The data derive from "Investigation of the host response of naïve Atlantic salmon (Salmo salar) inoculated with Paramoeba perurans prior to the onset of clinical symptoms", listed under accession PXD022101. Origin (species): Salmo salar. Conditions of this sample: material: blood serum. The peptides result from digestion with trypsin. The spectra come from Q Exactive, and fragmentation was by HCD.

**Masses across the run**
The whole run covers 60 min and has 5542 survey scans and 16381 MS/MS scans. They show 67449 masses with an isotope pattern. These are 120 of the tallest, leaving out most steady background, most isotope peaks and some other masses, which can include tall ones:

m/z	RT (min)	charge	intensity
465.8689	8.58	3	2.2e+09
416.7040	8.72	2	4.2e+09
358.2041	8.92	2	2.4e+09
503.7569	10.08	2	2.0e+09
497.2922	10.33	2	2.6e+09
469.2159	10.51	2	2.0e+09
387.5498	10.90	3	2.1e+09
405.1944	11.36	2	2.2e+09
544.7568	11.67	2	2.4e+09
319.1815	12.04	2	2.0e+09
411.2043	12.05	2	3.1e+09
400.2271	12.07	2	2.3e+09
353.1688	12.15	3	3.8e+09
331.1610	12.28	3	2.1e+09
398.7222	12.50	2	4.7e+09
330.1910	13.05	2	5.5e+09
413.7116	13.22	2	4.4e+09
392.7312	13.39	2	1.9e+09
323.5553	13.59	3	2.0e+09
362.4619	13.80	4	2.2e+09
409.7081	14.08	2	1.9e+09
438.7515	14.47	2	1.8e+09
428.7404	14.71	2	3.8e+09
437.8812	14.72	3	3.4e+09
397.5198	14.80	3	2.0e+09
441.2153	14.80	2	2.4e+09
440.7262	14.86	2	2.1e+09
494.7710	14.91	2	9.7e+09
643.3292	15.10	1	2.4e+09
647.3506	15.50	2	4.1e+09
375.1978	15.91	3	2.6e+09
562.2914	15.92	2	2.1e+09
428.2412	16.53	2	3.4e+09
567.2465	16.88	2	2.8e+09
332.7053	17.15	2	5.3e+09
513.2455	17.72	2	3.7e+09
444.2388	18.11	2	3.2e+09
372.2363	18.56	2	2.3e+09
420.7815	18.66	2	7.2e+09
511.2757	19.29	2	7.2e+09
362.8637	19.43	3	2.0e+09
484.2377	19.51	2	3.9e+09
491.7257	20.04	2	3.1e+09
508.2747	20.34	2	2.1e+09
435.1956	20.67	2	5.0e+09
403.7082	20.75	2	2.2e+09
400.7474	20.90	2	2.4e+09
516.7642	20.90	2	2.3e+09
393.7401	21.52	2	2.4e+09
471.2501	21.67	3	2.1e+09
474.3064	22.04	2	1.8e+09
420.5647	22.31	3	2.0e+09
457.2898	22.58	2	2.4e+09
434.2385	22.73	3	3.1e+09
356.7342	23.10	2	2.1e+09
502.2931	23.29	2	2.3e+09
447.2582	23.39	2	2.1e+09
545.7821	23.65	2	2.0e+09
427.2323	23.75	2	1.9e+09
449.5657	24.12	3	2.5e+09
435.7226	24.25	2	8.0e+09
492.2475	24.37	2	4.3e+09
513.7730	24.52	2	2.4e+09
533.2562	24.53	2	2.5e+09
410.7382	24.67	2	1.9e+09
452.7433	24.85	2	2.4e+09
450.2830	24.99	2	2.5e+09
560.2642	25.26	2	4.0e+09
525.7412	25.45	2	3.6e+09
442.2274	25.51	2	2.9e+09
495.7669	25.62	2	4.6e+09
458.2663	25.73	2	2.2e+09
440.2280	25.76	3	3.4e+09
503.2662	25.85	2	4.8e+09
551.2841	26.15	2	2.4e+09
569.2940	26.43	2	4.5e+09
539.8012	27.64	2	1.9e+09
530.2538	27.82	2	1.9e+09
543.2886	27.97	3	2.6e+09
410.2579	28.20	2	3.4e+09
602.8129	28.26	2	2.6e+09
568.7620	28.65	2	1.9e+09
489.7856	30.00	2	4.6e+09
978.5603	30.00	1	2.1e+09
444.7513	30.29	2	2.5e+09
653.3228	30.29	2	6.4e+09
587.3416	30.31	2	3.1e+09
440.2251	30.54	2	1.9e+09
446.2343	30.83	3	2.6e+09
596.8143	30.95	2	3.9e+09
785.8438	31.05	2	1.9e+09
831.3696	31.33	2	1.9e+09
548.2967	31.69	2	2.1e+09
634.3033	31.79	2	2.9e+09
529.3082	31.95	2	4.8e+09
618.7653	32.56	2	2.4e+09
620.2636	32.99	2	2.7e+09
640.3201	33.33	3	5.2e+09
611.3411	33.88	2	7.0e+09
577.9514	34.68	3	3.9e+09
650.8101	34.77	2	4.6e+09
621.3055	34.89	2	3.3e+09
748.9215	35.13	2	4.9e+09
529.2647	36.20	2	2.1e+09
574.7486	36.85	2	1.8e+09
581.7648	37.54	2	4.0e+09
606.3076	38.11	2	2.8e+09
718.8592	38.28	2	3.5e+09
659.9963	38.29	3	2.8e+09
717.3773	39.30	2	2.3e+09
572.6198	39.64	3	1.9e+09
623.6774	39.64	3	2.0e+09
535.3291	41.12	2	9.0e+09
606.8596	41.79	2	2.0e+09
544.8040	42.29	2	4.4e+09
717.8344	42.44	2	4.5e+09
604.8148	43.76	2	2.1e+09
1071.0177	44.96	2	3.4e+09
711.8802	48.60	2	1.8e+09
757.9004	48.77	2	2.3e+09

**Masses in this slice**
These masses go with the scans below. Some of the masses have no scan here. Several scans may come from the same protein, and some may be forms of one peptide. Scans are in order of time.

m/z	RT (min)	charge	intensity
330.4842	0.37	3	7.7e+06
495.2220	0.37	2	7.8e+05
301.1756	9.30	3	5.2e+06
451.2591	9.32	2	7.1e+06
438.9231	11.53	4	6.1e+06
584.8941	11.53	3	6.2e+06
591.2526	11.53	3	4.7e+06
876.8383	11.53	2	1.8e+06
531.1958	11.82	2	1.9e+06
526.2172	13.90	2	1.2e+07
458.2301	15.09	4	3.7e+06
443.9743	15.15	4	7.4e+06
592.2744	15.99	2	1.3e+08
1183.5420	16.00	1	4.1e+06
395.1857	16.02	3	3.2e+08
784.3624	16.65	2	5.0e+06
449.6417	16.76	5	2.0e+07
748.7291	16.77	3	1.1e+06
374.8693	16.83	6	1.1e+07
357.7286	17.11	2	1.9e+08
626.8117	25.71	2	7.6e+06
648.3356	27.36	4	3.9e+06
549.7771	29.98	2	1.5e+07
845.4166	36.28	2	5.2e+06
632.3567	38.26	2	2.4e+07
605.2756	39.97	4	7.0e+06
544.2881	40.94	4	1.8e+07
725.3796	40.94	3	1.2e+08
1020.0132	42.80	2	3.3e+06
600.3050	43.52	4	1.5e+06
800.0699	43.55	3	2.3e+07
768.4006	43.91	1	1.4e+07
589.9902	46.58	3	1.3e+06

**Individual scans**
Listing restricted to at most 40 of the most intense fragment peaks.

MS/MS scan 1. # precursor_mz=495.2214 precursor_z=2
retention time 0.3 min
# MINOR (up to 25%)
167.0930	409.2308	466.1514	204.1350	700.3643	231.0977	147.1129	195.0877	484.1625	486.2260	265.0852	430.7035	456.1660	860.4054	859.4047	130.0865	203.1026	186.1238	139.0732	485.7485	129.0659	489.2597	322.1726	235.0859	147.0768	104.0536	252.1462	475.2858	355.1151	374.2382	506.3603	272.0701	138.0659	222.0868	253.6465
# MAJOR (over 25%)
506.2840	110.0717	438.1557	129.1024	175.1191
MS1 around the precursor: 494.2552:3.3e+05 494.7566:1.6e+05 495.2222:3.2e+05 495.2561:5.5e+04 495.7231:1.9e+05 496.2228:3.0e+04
Peak identities: 175.1191 y1 | 409.2308 y3 | 506.2840 y4 | 253.6465 y4^2 | 322.1726 y5^2 | 700.3643 y6 | 860.4054 y7 | 430.7035 y7^2 | 484.1625 b4 | 489.2597 y4-NH3 | 272.0701 b2-H2O | 466.1514 b4-H2O | 456.1660 a4 | 167.0930 int(GH-CO) | 195.0877 int(GH) | 110.0717 imm(H)
Match: EC(+57.02)GHPPHR (0.99)
Protein: Alpha-2-HS-glycoprotein 1 (ahsg1, A0A1S3KKE9)

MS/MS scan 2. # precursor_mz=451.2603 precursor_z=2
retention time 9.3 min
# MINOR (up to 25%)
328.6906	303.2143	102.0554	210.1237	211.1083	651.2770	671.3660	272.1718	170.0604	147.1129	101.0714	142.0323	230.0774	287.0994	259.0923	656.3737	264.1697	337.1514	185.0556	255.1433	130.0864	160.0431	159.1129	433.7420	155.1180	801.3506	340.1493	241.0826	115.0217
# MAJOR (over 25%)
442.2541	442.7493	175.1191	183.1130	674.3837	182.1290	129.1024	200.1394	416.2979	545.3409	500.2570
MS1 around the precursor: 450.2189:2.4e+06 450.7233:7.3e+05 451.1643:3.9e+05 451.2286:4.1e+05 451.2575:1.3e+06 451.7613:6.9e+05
Peak identities: 175.1191 y1 | 303.2143 y2 | 416.2979 y3 | 545.3409 y4 | 674.3837 y5 | 264.1697 y4-H2O^2 | 656.3737 y5-H2O | 328.6906 y5-H2O^2 | 210.1237 b2-H2O | 211.1083 b2-NH3 | 340.1493 b3-NH3 | 101.0714 a1 | 200.1394 a2 | 442.2541 precursor-H2O^2 | 442.7493 precursor-NH3^2 | 241.0826 int(EE-H2O) | 259.0923 int(EE) | 102.0554 imm(E)
Match: QVEELKR (0.99)
Protein: Myosin heavy chain, fast skeletal muscle isoform X4 (LOC106600782, A0ABM3CJC1)

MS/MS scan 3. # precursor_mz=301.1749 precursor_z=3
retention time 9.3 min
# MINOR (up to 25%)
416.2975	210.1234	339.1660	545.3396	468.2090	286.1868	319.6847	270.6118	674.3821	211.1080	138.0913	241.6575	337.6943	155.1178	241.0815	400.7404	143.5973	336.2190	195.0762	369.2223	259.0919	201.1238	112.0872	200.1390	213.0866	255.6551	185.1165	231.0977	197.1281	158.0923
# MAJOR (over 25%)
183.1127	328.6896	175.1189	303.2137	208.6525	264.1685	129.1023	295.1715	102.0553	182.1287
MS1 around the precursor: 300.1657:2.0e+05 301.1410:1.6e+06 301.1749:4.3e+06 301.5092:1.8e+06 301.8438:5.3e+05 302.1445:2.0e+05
The same neutral mass as scan 2, in a different charge state and at about the same time. The peaks in common include that scan's y1, y2, y3, y4 and y5.
Peak identities: 175.1189 y1 | 303.2137 y2 | 416.2975 y3 | 208.6525 y3^2 | 545.3396 y4 | 674.3821 y5 | 337.6943 y5^2 | 158.0923 y1-NH3 | 286.1868 y2-NH3 | 143.5973 y2-NH3^2 | 264.1685 y4-H2O^2 | 328.6896 y5-H2O^2 | 210.1234 b2-H2O | 211.1080 b2-NH3 | 339.1660 b3-H2O | 468.2090 b4-H2O | 200.1390 a2 | 295.1715 precursor-H2O^3 | 231.0977 int(EE-CO) | 241.0815 int(EE-H2O) | 259.0919 int(EE) | 102.0553 imm(E) | 112.0872 imm(R-NH3)
Match: QVEELKR (0.99)
Protein: Myosin heavy chain, fast skeletal muscle isoform X4 (LOC106600782, A0ABM3CJC1)

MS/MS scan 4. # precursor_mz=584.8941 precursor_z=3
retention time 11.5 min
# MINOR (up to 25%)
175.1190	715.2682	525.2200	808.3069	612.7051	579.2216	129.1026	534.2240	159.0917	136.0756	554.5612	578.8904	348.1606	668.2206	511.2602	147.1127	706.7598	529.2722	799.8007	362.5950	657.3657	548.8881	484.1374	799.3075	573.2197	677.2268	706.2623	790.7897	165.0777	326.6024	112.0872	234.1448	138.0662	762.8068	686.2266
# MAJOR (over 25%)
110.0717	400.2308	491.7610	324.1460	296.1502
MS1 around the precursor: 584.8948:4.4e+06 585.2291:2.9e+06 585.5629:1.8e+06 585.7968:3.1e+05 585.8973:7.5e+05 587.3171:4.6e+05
Peak identities: 175.1190 y1 | 400.2308 y4 | 529.2722 y5 | 657.3657 y6 | 534.2240 y9^2 | 715.2682 y12^2 | 808.3069 y13^2 | 324.1460 b2 | 686.2266 b5 | 484.1374 b7^2 | 612.7051 b9^2 | 677.2268 b10^2 | 511.2602 y5-H2O | 525.2200 y9-H2O^2 | 706.2623 y12-H2O^2 | 706.7598 y12-NH3^2 | 799.3075 y13-H2O^2 | 799.8007 y13-NH3^2 | 668.2206 b5-H2O | 296.1502 a2 | 578.8904 precursor-H2O^3 | 579.2216 precursor-NH3^3 | 110.0717 imm(H) | 112.0872 imm(R-NH3) | 159.0917 imm(W)
Match: HWSC(+57.02)DENEKEPGAR with a calcium ion in place of two protons (+37.947 Da) (unlocalised) (0.90)
Protein: Alpha-2-HS-glycoprotein 1 (ahsg1, A0A1S3KKE9)

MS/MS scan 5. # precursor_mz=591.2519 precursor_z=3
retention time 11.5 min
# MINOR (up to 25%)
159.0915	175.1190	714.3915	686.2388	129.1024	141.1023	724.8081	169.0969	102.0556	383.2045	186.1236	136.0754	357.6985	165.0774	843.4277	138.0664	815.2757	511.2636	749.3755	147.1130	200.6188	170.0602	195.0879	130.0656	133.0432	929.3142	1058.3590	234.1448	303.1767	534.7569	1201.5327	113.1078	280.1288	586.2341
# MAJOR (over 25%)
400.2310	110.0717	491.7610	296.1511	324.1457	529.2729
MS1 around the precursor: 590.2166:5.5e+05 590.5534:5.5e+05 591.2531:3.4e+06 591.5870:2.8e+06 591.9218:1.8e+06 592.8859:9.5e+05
Compared with scan 4, this peptide measures about 19.07 Da heavier. Recurring here: that scan's b2, b5, y1, y4 and y5. Shifted by that mass, divided by the ion's charge: that scan's y12^2 to 724.8081.
Peak identities: 175.1190 y1 | 303.1767 y3 | 400.2310 y4 | 200.6188 y4^2 | 529.2729 y5 | 714.3915 y6 | 357.6985 y6^2 | 843.4277 y7 | 1201.5327 y10 | 724.8081 y12^2 | 324.1457 b2 | 686.2388 b5 | 815.2757 b6 | 929.3142 b7 | 1058.3590 b8 | 383.2045 y4-NH3 | 511.2636 y5-H2O | 534.7569 y9-H2O^2 | 296.1511 a2 | 102.0556 imm(E) | 110.0717 imm(H) | 133.0432 imm(C(cam)) | 159.0915 imm(W)
Match: HWSC(+57.02)DENEK(+57.02)EPGAR (0.90)
Protein: Alpha-2-HS-glycoprotein 1 (ahsg1, A0A1S3KKE9)

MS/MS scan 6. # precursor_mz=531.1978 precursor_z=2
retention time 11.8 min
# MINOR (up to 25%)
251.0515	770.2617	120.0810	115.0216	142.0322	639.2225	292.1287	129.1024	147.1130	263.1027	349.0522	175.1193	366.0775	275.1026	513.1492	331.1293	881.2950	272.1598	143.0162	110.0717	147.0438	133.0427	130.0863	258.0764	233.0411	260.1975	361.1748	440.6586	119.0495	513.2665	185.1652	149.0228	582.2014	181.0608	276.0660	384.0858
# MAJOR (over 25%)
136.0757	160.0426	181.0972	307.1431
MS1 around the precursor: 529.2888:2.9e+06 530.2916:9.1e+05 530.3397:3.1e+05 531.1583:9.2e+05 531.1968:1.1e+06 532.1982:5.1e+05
Peak identities: 147.1130 y1 | 307.1431 y2 | 582.2014 y4 | 639.2225 y5 | 770.2617 y6 | 292.1287 b2 | 129.1024 y1-H2O | 130.0863 y1-NH3 | 881.2950 y7-NH3 | 440.6586 y7-H2O^2 | 275.1026 b2-NH3 | 276.0660 int(C(+57.02)D) | 133.0427 imm(C(cam)) | 136.0757 imm(Y)
Match: YQMGC(+57.02)DC(+57.02)K (0.99)
Protein: Metalloproteinase inhibitor 2 (TIMP2, B9EQA7)

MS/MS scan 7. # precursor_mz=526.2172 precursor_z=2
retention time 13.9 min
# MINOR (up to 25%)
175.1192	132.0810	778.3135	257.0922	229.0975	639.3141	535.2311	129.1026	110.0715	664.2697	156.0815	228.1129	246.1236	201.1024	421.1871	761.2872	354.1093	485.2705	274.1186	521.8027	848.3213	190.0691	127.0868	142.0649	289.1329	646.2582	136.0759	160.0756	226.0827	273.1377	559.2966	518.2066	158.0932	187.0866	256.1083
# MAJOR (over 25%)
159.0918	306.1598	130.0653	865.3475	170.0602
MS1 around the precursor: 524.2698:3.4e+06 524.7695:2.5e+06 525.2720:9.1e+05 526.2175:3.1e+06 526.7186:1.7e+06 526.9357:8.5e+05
Peak identities: 175.1192 y1 | 306.1598 y2 | 421.1871 y3 | 535.2311 y4 | 664.2697 y5 | 778.3135 y6 | 865.3475 y7 | 274.1186 b2 | 158.0932 y1-NH3 | 289.1329 y2-NH3 | 518.2066 y4-NH3 | 646.2582 y5-H2O | 761.2872 y6-NH3 | 848.3213 y7-NH3 | 256.1083 b2-H2O | 246.1236 a2 | 159.0918 imm(W)
Match: WSNENDMR (0.99)
Protein: Lipocalin (LIPO, B5XB90)

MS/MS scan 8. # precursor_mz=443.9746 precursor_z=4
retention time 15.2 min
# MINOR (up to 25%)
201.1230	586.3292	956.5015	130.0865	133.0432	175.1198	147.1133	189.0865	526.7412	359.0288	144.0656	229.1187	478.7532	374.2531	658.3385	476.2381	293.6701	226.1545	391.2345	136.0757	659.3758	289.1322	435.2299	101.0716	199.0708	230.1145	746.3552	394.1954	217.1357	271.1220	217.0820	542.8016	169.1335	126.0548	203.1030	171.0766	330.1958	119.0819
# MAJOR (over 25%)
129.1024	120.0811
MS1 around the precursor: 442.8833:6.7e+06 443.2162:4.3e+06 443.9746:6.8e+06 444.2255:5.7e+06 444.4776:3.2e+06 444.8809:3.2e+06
Peak identities: 175.1198 y1 | 374.2531 y3 | 586.3292 y5 | 293.6701 y5^2 | 746.3552 y6 | 956.5015 y8 | 478.7532 y8^2 | 542.8016 y9^2 | 658.3385 y11^2 | 229.1187 b2 | 201.1230 a2 | 101.0716 imm(Q) | 133.0432 imm(C(cam))
Match: IDTQAC(+57.02)KPLC(+57.02)PDKAR (0.99)
Protein: Alpha-2-HS-glycoprotein 1 (ahsg1, A0A1S3KKE9)

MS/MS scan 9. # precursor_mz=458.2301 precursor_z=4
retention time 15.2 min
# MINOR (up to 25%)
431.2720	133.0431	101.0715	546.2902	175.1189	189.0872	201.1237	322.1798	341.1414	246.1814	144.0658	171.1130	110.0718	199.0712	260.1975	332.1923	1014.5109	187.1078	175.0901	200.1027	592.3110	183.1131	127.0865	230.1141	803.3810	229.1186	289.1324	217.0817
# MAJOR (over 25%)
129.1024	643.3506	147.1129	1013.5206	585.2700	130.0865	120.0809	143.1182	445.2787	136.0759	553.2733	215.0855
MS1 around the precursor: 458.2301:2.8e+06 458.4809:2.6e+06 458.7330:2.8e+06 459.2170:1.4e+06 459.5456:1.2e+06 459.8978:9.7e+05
Compared with scan 8, the neutral mass is about 57.02 Da heavier. The peaks in common include scan 8's b2 and y1. Shifted by that mass, divided by the ion's charge: that scan's y3 to 431.2720, y5 to 643.3506, y5^2 to 322.1798, y6 to 803.3810, y8 to 1013.5206.
Peak identities: 175.1189 y1 | 431.2720 y3 | 643.3506 y5 | 322.1798 y5^2 | 803.3810 y6 | 1013.5206 y8 | 229.1186 b2 | 585.2700 b10-H2O^2 | 201.1237 a2 | 101.0715 imm(Q) | 133.0431 imm(C(cam))
Match: IDTQAC(+57.02)KPLC(+57.02)PDK(+57.02)AR (0.75)
Protein: Alpha-2-HS-glycoprotein 1 (ahsg1, A0A1S3KKE9), if the peptide is right

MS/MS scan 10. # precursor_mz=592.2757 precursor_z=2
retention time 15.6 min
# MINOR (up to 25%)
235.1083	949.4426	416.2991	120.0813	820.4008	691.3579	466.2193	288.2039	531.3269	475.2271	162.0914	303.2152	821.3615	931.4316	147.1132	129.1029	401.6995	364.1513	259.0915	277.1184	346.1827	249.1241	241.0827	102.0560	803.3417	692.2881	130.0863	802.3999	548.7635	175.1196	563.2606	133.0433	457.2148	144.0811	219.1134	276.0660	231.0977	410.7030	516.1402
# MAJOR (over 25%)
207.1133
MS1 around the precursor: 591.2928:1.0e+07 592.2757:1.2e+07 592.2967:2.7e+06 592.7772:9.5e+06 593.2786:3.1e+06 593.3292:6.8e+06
Peak identities: 147.1132 y1 | 303.2152 y2 | 416.2991 y3 | 531.3269 y4 | 691.3579 y5 | 346.1827 y5^2 | 820.4008 y6 | 410.7030 y6^2 | 949.4426 y7 | 475.2271 y7^2 | 548.7635 y8^2 | 235.1083 b2 | 364.1513 b3 | 129.1029 y1-H2O | 130.0863 y1-NH3 | 401.6995 y6-H2O^2 | 931.4316 y7-H2O | 466.2193 y7-H2O^2 | 207.1133 a2 | 231.0977 int(EE-CO) | 241.0827 int(EE-H2O) | 249.1241 int(FE-CO) | 259.0915 int(EE) | 276.0660 int(C(+57.02)D) | 277.1184 int(FE) | 102.0560 imm(E) | 120.0813 imm(F) | 133.0433 imm(C(cam))
Match: SFEEC(+57.02)DIRK (0.99)
Protein: Alpha-2-HS-glycoprotein 1 (ahsg1, A0A1S3KKE9)

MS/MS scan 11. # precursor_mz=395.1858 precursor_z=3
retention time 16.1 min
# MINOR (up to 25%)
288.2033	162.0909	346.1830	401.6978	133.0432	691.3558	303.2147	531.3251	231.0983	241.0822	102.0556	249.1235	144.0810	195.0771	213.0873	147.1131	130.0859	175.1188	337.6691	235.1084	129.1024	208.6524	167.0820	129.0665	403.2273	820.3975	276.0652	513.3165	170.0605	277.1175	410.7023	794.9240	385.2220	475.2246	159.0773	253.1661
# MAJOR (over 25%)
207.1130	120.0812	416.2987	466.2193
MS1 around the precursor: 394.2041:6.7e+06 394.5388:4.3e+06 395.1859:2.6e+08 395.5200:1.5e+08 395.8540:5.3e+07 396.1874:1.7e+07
Same neutral mass as scan 10, in a different charge state and at about the same time. The peaks in common include that scan's y2, y3, y4, y5, y5^2, y6, y6^2 and y7^2.
Peak identities: 147.1131 y1 | 303.2147 y2 | 416.2987 y3 | 208.6524 y3^2 | 531.3251 y4 | 691.3558 y5 | 346.1830 y5^2 | 820.3975 y6 | 410.7023 y6^2 | 475.2246 y7^2 | 235.1084 b2 | 129.1024 y1-H2O | 130.0859 y1-NH3 | 513.3165 y4-H2O | 337.6691 y5-NH3^2 | 401.6978 y6-H2O^2 | 466.2193 y7-H2O^2 | 207.1130 a2 | 249.1235 int(FE-CO) | 276.0652 int(C(+57.02)D) | 277.1175 int(FE) | 385.2220 int(DIR) | 102.0556 imm(E) | 120.0812 imm(F) | 133.0432 imm(C(cam))
Match: SFEEC(+57.02)DIRK (0.99)
Protein: Alpha-2-HS-glycoprotein 1 (ahsg1, A0A1S3KKE9)

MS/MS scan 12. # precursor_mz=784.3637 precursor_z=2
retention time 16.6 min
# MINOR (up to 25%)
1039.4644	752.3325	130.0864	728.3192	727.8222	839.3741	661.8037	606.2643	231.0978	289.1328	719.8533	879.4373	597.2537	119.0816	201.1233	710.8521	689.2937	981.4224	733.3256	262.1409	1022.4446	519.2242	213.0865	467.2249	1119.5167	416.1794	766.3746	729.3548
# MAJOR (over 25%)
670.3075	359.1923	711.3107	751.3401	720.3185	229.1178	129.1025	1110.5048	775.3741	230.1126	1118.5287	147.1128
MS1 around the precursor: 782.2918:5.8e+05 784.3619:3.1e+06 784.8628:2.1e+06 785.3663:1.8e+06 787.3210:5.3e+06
Peak identities: no assignments
Match: not identified

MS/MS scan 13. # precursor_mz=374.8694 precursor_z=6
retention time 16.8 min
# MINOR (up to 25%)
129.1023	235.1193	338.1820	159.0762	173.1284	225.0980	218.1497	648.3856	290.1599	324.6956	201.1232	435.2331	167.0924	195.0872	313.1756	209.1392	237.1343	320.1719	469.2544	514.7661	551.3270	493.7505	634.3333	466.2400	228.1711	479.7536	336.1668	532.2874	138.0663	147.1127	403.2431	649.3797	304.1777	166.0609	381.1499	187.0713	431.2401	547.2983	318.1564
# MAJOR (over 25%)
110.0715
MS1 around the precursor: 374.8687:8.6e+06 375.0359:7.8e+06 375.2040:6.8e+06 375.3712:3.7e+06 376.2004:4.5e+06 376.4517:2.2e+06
Peak identities: 218.1497 y2 | 551.3270 y5 | 648.3856 y6 | 324.6956 y6^2 | 514.7661 y10^2 | 225.0980 b2 | 338.1820 b3 | 435.2331 b4 | 532.2874 b5 | 201.1232 y2-NH3 | 320.1719 b3-H2O | 493.7505 b9-H2O^2 | 159.0762 int(GE-CO) | 167.0924 int(GH-CO) | 187.0713 int(GE) | 195.0872 int(GH) | 209.1392 int(HV-CO) | 228.1711 int(VK) | 235.1193 int(PH) | 237.1343 int(HV) | 318.1564 int(HPT-H2O) | 336.1668 int(HPT) | 381.1499 int(GEGH) | 431.2401 int(PPHV) | 110.0715 imm(H)
Match: HSLPPHPTHVLGEGHPPHVKA (0.90)
Protein: Alpha-2-HS-glycoprotein 1 (ahsg1, A0A1S3KKE9)

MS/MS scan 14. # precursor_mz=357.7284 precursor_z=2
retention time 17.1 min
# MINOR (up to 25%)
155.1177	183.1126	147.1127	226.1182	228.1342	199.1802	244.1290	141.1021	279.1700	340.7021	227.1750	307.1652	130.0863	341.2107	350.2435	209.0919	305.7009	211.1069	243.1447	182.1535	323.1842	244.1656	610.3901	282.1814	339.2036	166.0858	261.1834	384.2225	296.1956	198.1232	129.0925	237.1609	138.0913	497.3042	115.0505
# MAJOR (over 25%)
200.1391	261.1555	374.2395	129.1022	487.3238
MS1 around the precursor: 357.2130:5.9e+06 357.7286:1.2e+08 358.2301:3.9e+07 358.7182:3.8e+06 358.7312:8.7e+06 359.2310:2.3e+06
Peak identities: 147.1127 y1 | 487.3238 y5 | 244.1656 y5^2 | 228.1342 b2 | 384.2225 b4 | 497.3042 b5 | 129.1022 y1-H2O | 130.0863 y1-NH3 | 211.1069 b2-NH3 | 200.1391 a2
Match: NLVGLAK (0.45)
Protein: NADPH-dependent D-xylose reductase (XYL1, B5XDW5), if the peptide is right

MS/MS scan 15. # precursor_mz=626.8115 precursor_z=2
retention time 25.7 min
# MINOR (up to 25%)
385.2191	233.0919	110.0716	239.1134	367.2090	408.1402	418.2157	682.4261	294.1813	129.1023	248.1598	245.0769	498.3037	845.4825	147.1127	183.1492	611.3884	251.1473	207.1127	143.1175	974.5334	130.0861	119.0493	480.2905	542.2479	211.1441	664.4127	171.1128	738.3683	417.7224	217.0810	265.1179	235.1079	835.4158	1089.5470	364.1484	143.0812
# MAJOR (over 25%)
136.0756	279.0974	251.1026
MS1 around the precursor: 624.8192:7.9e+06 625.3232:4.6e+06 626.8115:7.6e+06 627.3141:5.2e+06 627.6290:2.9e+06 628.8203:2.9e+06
Peak identities: 147.1127 y1 | 248.1598 y2 | 385.2191 y3 | 498.3037 y4 | 611.3884 y5 | 682.4261 y6 | 845.4825 y7 | 974.5334 y8 | 1089.5470 y9 | 279.0974 b2 | 408.1402 b3 | 129.1023 y1-H2O | 130.0861 y1-NH3 | 367.2090 y3-H2O | 480.2905 y4-H2O | 664.4127 y6-H2O | 251.1026 a2 | 207.1127 int(YA-CO) | 217.0810 int(DE-CO) | 235.1079 int(YA) | 239.1134 int(HT) | 245.0769 int(DE) | 364.1484 int(EYA) | 110.0716 imm(H) | 136.0756 imm(Y)
Match: YDEYALIHTK (0.99)
Protein: Lipocalin (LIPO, B5XB90)

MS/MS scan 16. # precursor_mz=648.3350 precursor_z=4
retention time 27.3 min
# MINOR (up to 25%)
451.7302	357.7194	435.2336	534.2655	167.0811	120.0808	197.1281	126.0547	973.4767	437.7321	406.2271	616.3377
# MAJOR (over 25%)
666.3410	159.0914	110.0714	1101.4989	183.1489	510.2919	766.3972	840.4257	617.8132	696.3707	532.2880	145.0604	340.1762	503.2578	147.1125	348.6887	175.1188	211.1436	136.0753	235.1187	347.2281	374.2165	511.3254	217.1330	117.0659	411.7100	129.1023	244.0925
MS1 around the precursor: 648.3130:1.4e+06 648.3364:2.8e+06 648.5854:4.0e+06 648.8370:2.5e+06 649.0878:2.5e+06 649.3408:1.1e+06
Peak identities: 175.1188 y1 | 435.2336 y3 | 532.2880 y4 | 766.3972 y6 | 617.8132 y10^2 | 666.3410 y11^2 | 973.4767 y16^2 | 211.1436 b2 | 183.1489 a2 | 110.0714 imm(H) | 120.0808 imm(F) | 136.0753 imm(Y)
Match: IPPSIHPLC(+57.02)PFPPPHHPHPYPR (0.90)
Protein: Alpha-2-HS-glycoprotein 1 (ahsg1, A0A1S3KKE9)

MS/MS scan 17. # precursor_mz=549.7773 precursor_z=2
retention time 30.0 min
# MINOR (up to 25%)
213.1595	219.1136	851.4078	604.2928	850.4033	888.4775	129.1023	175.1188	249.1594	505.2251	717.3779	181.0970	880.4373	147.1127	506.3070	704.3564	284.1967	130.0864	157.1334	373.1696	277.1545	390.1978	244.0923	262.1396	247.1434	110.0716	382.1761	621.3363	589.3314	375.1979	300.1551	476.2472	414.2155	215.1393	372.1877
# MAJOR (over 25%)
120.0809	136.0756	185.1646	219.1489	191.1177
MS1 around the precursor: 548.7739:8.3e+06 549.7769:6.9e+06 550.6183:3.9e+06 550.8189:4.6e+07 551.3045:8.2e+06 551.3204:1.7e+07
Peak identities: 147.1127 y1 | 262.1396 y2 | 390.1978 y3 | 505.2251 y4 | 604.2928 y5 | 717.3779 y6 | 880.4373 y7 | 219.1136 b2 | 382.1761 b3 | 129.1023 y1-H2O | 130.0864 y1-NH3 | 372.1877 y3-H2O | 373.1696 y3-NH3 | 191.1177 a2 | 185.1646 int(LV-CO) | 213.1595 int(LV) | 244.0923 int(DQ) | 249.1594 int(YL-CO) | 277.1545 int(YL) | 120.0809 imm(F) | 136.0756 imm(Y)
Match: AFYLVDQDK (0.95)
Protein: Parvalbumin (pvalb2, B5DGI8)

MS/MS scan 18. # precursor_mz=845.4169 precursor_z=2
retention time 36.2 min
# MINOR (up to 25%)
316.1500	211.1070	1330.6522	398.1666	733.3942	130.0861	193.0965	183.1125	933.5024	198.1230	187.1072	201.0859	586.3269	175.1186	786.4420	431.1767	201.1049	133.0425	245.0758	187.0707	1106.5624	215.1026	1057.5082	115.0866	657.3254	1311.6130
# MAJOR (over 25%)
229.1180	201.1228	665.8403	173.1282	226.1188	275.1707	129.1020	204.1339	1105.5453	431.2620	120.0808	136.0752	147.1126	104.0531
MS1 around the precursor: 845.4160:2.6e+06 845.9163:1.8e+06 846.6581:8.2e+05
Peak identities: 147.1126 y1 | 204.1339 y2 | 275.1707 y3 | 431.2620 y5 | 786.4420 y8 | 933.5024 y9 | 1105.5453 y11 | 1330.6522 y13 | 665.8403 y13^2 | 229.1180 b2 | 129.1020 y1-H2O | 130.0861 y1-NH3 | 187.1072 y2-NH3 | 657.3254 y13-NH3^2 | 211.1070 b2-H2O | 201.1228 a2 | 198.1230 int(PQ-CO) | 226.1188 int(PQ) | 398.1666 int(PQGD) | 104.0531 imm(M) | 120.0808 imm(F)
Match: EVMPQGDFNLQGVAGK (0.99)
Protein: Lipocalin (LIPO, B5XB90)

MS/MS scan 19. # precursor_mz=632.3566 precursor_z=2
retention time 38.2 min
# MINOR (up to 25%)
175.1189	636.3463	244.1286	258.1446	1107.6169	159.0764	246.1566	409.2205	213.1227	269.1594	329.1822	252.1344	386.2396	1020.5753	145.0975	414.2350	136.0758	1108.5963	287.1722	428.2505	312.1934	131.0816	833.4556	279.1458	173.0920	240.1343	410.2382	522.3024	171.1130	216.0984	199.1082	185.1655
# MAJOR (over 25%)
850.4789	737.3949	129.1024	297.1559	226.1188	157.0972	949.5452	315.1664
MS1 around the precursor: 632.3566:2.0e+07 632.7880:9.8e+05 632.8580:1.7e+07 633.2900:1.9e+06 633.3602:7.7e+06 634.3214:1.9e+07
Peak identities: 175.1189 y1 | 246.1566 y2 | 409.2205 y3 | 522.3024 y4 | 636.3463 y5 | 737.3949 y6 | 850.4789 y7 | 949.5452 y8 | 1020.5753 y9 | 1107.6169 y10 | 157.0972 b2 | 244.1286 b3 | 315.1664 b4 | 414.2350 b5 | 833.4556 y7-NH3 | 226.1188 b3-H2O | 297.1559 b4-H2O | 129.1024 a2 | 287.1722 a4 | 386.2396 a5 | 131.0816 int(SA-CO) | 159.0764 int(SA) | 171.1130 int(AV) | 216.0984 int(TN) | 240.1343 int(VSA-H2O) | 258.1446 int(VSA) | 329.1822 int(LTN) | 428.2505 int(VLTN) | 136.0758 imm(Y)
Match: GVSAVLTNLYAR (0.99)
Protein: Lipocalin (LIPO, B5XB90)

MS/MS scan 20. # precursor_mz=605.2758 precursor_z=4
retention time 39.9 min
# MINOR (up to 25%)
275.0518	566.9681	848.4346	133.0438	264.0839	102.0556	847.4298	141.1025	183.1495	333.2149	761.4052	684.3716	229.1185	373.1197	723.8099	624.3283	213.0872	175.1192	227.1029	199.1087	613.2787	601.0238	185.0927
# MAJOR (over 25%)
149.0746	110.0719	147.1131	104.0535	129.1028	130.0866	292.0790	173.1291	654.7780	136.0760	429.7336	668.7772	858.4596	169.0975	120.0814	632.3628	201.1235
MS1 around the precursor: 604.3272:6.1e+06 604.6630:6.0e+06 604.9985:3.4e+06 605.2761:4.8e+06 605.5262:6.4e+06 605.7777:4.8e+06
Peak identities: 147.1131 y1 | 333.2149 y3 | 632.3628 y6 | 761.4052 y7 | 858.4596 y8 | 429.7336 y8^2 | 292.0790 b2 | 129.1028 y1-H2O | 130.0866 y1-NH3 | 264.0839 a2 | 601.0238 precursor-NH3^4 | 185.0927 int(SP) | 199.1087 int(PT) | 227.1029 int(PE) | 102.0556 imm(E) | 104.0535 imm(M) | 110.0719 imm(H) | 133.0438 imm(C(cam))
Match: MC(+57.02)PDC(+57.02)PTLLPLHSPEGLESVK plus a calcium ion in place of two protons (+37.947 Da), site not determined (0.40)
Protein: Alpha-2-HS-glycoprotein 1 (ahsg1, A0A1S3KKE9), if the peptide is right

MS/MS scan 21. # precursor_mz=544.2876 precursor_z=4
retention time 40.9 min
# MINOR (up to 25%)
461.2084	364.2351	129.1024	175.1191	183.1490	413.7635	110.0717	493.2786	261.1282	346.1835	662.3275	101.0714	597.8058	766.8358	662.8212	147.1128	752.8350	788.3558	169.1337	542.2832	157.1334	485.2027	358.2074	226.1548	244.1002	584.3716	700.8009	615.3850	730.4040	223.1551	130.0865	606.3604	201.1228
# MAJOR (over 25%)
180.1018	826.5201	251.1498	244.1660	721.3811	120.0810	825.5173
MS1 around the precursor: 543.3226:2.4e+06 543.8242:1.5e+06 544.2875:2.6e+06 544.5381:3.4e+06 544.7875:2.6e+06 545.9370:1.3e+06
Peak identities: 147.1128 y1 | 244.1660 y2 | 358.2074 y3 | 584.3716 y5 | 542.2832 y9^2 | 251.1498 b2 | 364.2351 b3 | 493.2786 b4 | 606.3604 b5 | 721.3811 b6 | 129.1024 y1-H2O | 130.0865 y1-NH3 | 226.1548 y2-H2O | 597.8058 y10-H2O^2 | 662.3275 y11-NH3^2 | 223.1551 a2 | 101.0714 imm(Q) | 110.0717 imm(H)
Match: LHLELDLQETTC(+57.02)HIINPK (0.99)
Protein: Alpha-2-HS-glycoprotein 1 (ahsg1, A0A1S3KKE9)

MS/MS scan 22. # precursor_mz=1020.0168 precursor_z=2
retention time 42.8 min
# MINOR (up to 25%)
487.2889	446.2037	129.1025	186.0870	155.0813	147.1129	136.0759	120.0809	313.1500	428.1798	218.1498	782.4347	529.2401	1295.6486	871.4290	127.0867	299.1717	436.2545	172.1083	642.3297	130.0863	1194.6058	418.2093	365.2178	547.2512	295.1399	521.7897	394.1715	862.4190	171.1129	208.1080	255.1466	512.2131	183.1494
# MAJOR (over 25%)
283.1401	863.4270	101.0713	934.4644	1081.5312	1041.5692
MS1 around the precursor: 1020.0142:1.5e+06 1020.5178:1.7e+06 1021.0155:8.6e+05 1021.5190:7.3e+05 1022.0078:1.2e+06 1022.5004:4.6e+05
Peak identities: 147.1129 y1 | 218.1498 y2 | 365.2178 y3 | 436.2545 y4 | 863.4270 y8 | 934.4644 y9 | 1081.5312 y10 | 1194.6058 y11 | 171.1129 b2 | 299.1717 b3 | 129.1025 y1-H2O | 130.0863 y1-NH3 | 862.4190 y16-NH3^2 | 283.1401 int(GQP) | 295.1399 int(PTN-H2O) | 313.1500 int(PTN) | 428.1798 int(PTND) | 446.2037 int(PGQY) | 547.2512 int(PGQYT) | 101.0713 imm(Q) | 120.0809 imm(F) | 136.0759 imm(Y)
Match: LGQPGQYTLFAPTNDAFAK (0.99)
Protein: Periostin isoform X1 (LOC106612876, A0A1S3T049)

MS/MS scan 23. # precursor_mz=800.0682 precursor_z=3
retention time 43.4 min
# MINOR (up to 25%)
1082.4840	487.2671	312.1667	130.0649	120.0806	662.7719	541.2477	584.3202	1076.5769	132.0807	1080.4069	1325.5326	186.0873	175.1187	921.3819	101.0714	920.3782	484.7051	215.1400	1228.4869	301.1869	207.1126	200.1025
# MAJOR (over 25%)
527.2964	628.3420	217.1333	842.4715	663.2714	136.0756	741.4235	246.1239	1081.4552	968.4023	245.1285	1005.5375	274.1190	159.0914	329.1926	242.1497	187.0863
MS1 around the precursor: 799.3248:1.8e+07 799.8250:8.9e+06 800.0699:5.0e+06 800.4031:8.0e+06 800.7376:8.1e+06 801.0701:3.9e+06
Peak identities: 175.1187 y1 | 329.1926 y3 | 527.2964 y5 | 628.3420 y6 | 741.4235 y7 | 842.4715 y8 | 1005.5375 y9 | 1076.5769 y10 | 968.4023 b7 | 484.7051 b7^2 | 541.2477 b8^2 | 312.1667 y3-NH3 | 207.1126 y4-NH3^2 | 200.1025 int(QA) | 215.1400 int(TI) | 242.1497 int(LQ) | 101.0714 imm(Q) | 136.0756 imm(Y) | 159.0914 imm(W)
Match: LNHQC(+57.02)WEILQAYTITPTPGR (0.99)
Protein: Complement component C8 gamma chain (CO8G, B9EM38)

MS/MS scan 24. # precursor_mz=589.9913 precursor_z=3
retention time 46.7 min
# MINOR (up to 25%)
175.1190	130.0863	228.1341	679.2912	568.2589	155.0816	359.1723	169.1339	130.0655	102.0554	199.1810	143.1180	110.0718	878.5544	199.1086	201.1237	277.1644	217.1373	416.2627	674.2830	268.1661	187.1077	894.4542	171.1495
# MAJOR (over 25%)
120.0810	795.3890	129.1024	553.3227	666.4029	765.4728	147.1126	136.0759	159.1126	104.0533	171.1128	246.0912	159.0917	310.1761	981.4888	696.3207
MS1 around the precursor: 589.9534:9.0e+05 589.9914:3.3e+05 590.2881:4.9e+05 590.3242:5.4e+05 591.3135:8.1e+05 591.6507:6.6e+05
Peak identities: 175.1190 y1 | 416.2627 y3 | 553.3227 y4 | 277.1644 y4^2 | 666.4029 y5 | 765.4728 y6 | 878.5544 y7 | 199.1086 b2 | 171.1128 a2 | 228.1341 a3 | 268.1661 int(PGL) | 102.0554 imm(E) | 104.0533 imm(M) | 110.0718 imm(H) | 120.0810 imm(F)
Match: TPGLMENFLVIHQLR (0.99)
Protein: Myosin heavy chain, fast skeletal muscle isoform X4 (LOC106600782, A0ABM3CJC1)
Probably mixed in: MNLADEISVVQEEYK/3 at m/z 589.95, with 147.1126 y1 | 246.0912 b2 | 310.1761 y2 | 359.1723 b3 | 568.2589 y4 | 674.2830 b6 | 696.3207 y5 | 795.3890 y6 | 894.4542 y7 | 981.4888 y8

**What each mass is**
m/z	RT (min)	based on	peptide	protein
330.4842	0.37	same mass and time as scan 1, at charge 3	EC(+57.02)GHPPHR	ahsg1
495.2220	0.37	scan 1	EC(+57.02)GHPPHR	ahsg1
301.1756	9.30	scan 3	QVEELKR	Myosin heavy chain, fast skeletal muscle isoform X4 (A0ABM3CJC1)
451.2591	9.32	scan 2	QVEELKR	Myosin heavy chain, fast skeletal muscle isoform X4 (A0ABM3CJC1)
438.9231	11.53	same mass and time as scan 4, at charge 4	HWSC(+57.02)DENEKEPGAR + a calcium ion in place of two protons (+37.947 Da) (site open)	ahsg1
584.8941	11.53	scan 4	HWSC(+57.02)DENEKEPGAR + a calcium ion in place of two protons (+37.947 Da) (site open)	ahsg1
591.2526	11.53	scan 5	HWSC(+57.02)DENEK(+57.02)EPGAR	ahsg1
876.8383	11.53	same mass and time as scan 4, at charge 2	HWSC(+57.02)DENEKEPGAR plus a calcium ion in place of two protons (+37.947 Da), site not determined	ahsg1
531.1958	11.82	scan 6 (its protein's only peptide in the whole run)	YQMGC(+57.02)DC(+57.02)K	TIMP2 (rests on one peptide)
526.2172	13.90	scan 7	WSNENDMR	LIPO
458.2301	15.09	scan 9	IDTQAC(+57.02)KPLC(+57.02)PDK(+57.02)AR (uncertain)	ahsg1, if the peptide is right
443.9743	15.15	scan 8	IDTQAC(+57.02)KPLC(+57.02)PDKAR	ahsg1
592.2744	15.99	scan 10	SFEEC(+57.02)DIRK	ahsg1
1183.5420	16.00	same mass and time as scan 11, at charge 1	SFEEC(+57.02)DIRK	ahsg1
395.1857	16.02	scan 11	SFEEC(+57.02)DIRK	ahsg1
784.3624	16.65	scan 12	unknown	-
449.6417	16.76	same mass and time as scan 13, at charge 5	HSLPPHPTHVLGEGHPPHVKA	ahsg1
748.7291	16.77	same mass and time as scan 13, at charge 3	HSLPPHPTHVLGEGHPPHVKA	ahsg1
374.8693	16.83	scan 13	HSLPPHPTHVLGEGHPPHVKA	ahsg1
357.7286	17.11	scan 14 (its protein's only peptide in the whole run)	NLVGLAK (only a guess)	XYL1, if the peptide is right (rests on one peptide)
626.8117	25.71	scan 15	YDEYALIHTK	LIPO
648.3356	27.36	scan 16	IPPSIHPLC(+57.02)PFPPPHHPHPYPR	ahsg1
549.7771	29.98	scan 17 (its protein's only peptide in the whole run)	AFYLVDQDK	pvalb2 (rests on one peptide)
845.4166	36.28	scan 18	EVMPQGDFNLQGVAGK	LIPO
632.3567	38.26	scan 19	GVSAVLTNLYAR	LIPO
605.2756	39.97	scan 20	MC(+57.02)PDC(+57.02)PTLLPLHSPEGLESVK + a calcium ion in place of two protons (+37.947 Da) (site open) (only a guess)	ahsg1, if the peptide is right
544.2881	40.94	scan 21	LHLELDLQETTC(+57.02)HIINPK	ahsg1
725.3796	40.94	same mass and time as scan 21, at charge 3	LHLELDLQETTC(+57.02)HIINPK	ahsg1
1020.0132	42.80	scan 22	LGQPGQYTLFAPTNDAFAK	Periostin isoform X1 (A0A1S3T049)
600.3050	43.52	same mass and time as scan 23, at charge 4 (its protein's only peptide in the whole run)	LNHQC(+57.02)WEILQAYTITPTPGR	CO8G (rests on one peptide)
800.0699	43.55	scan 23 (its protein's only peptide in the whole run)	LNHQC(+57.02)WEILQAYTITPTPGR	CO8G (rests on one peptide)
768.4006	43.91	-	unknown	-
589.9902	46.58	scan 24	TPGLMENFLVIHQLR	Myosin heavy chain, fast skeletal muscle isoform X4 (A0ABM3CJC1)

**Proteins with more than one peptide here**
- Scans 1, 4, 5, 8, 10, 11, 13, 16 and 21: 7 peptides of Alpha-2-HS-glycoprotein 1 (ahsg1, A0A1S3KKE9). These scans cover residues 33-46, 81-107, 221-235, 270-277, 346-367 and 377-397 of its 397 residues. Scans 9 and 20 may belong here too.
- Scans 2, 3 and 24: 2 peptides of Myosin heavy chain, fast skeletal muscle isoform X4 (LOC106600782, A0ABM3CJC1). These scans cover residues 682-696 and 1313-1319 of its 1937 residues.
- Scans 7, 15, 18 and 19: 4 peptides of Lipocalin (LIPO, B5XB90). These scans cover residues 21-36, 107-114, 120-129 and 132-143 of its 181 residues.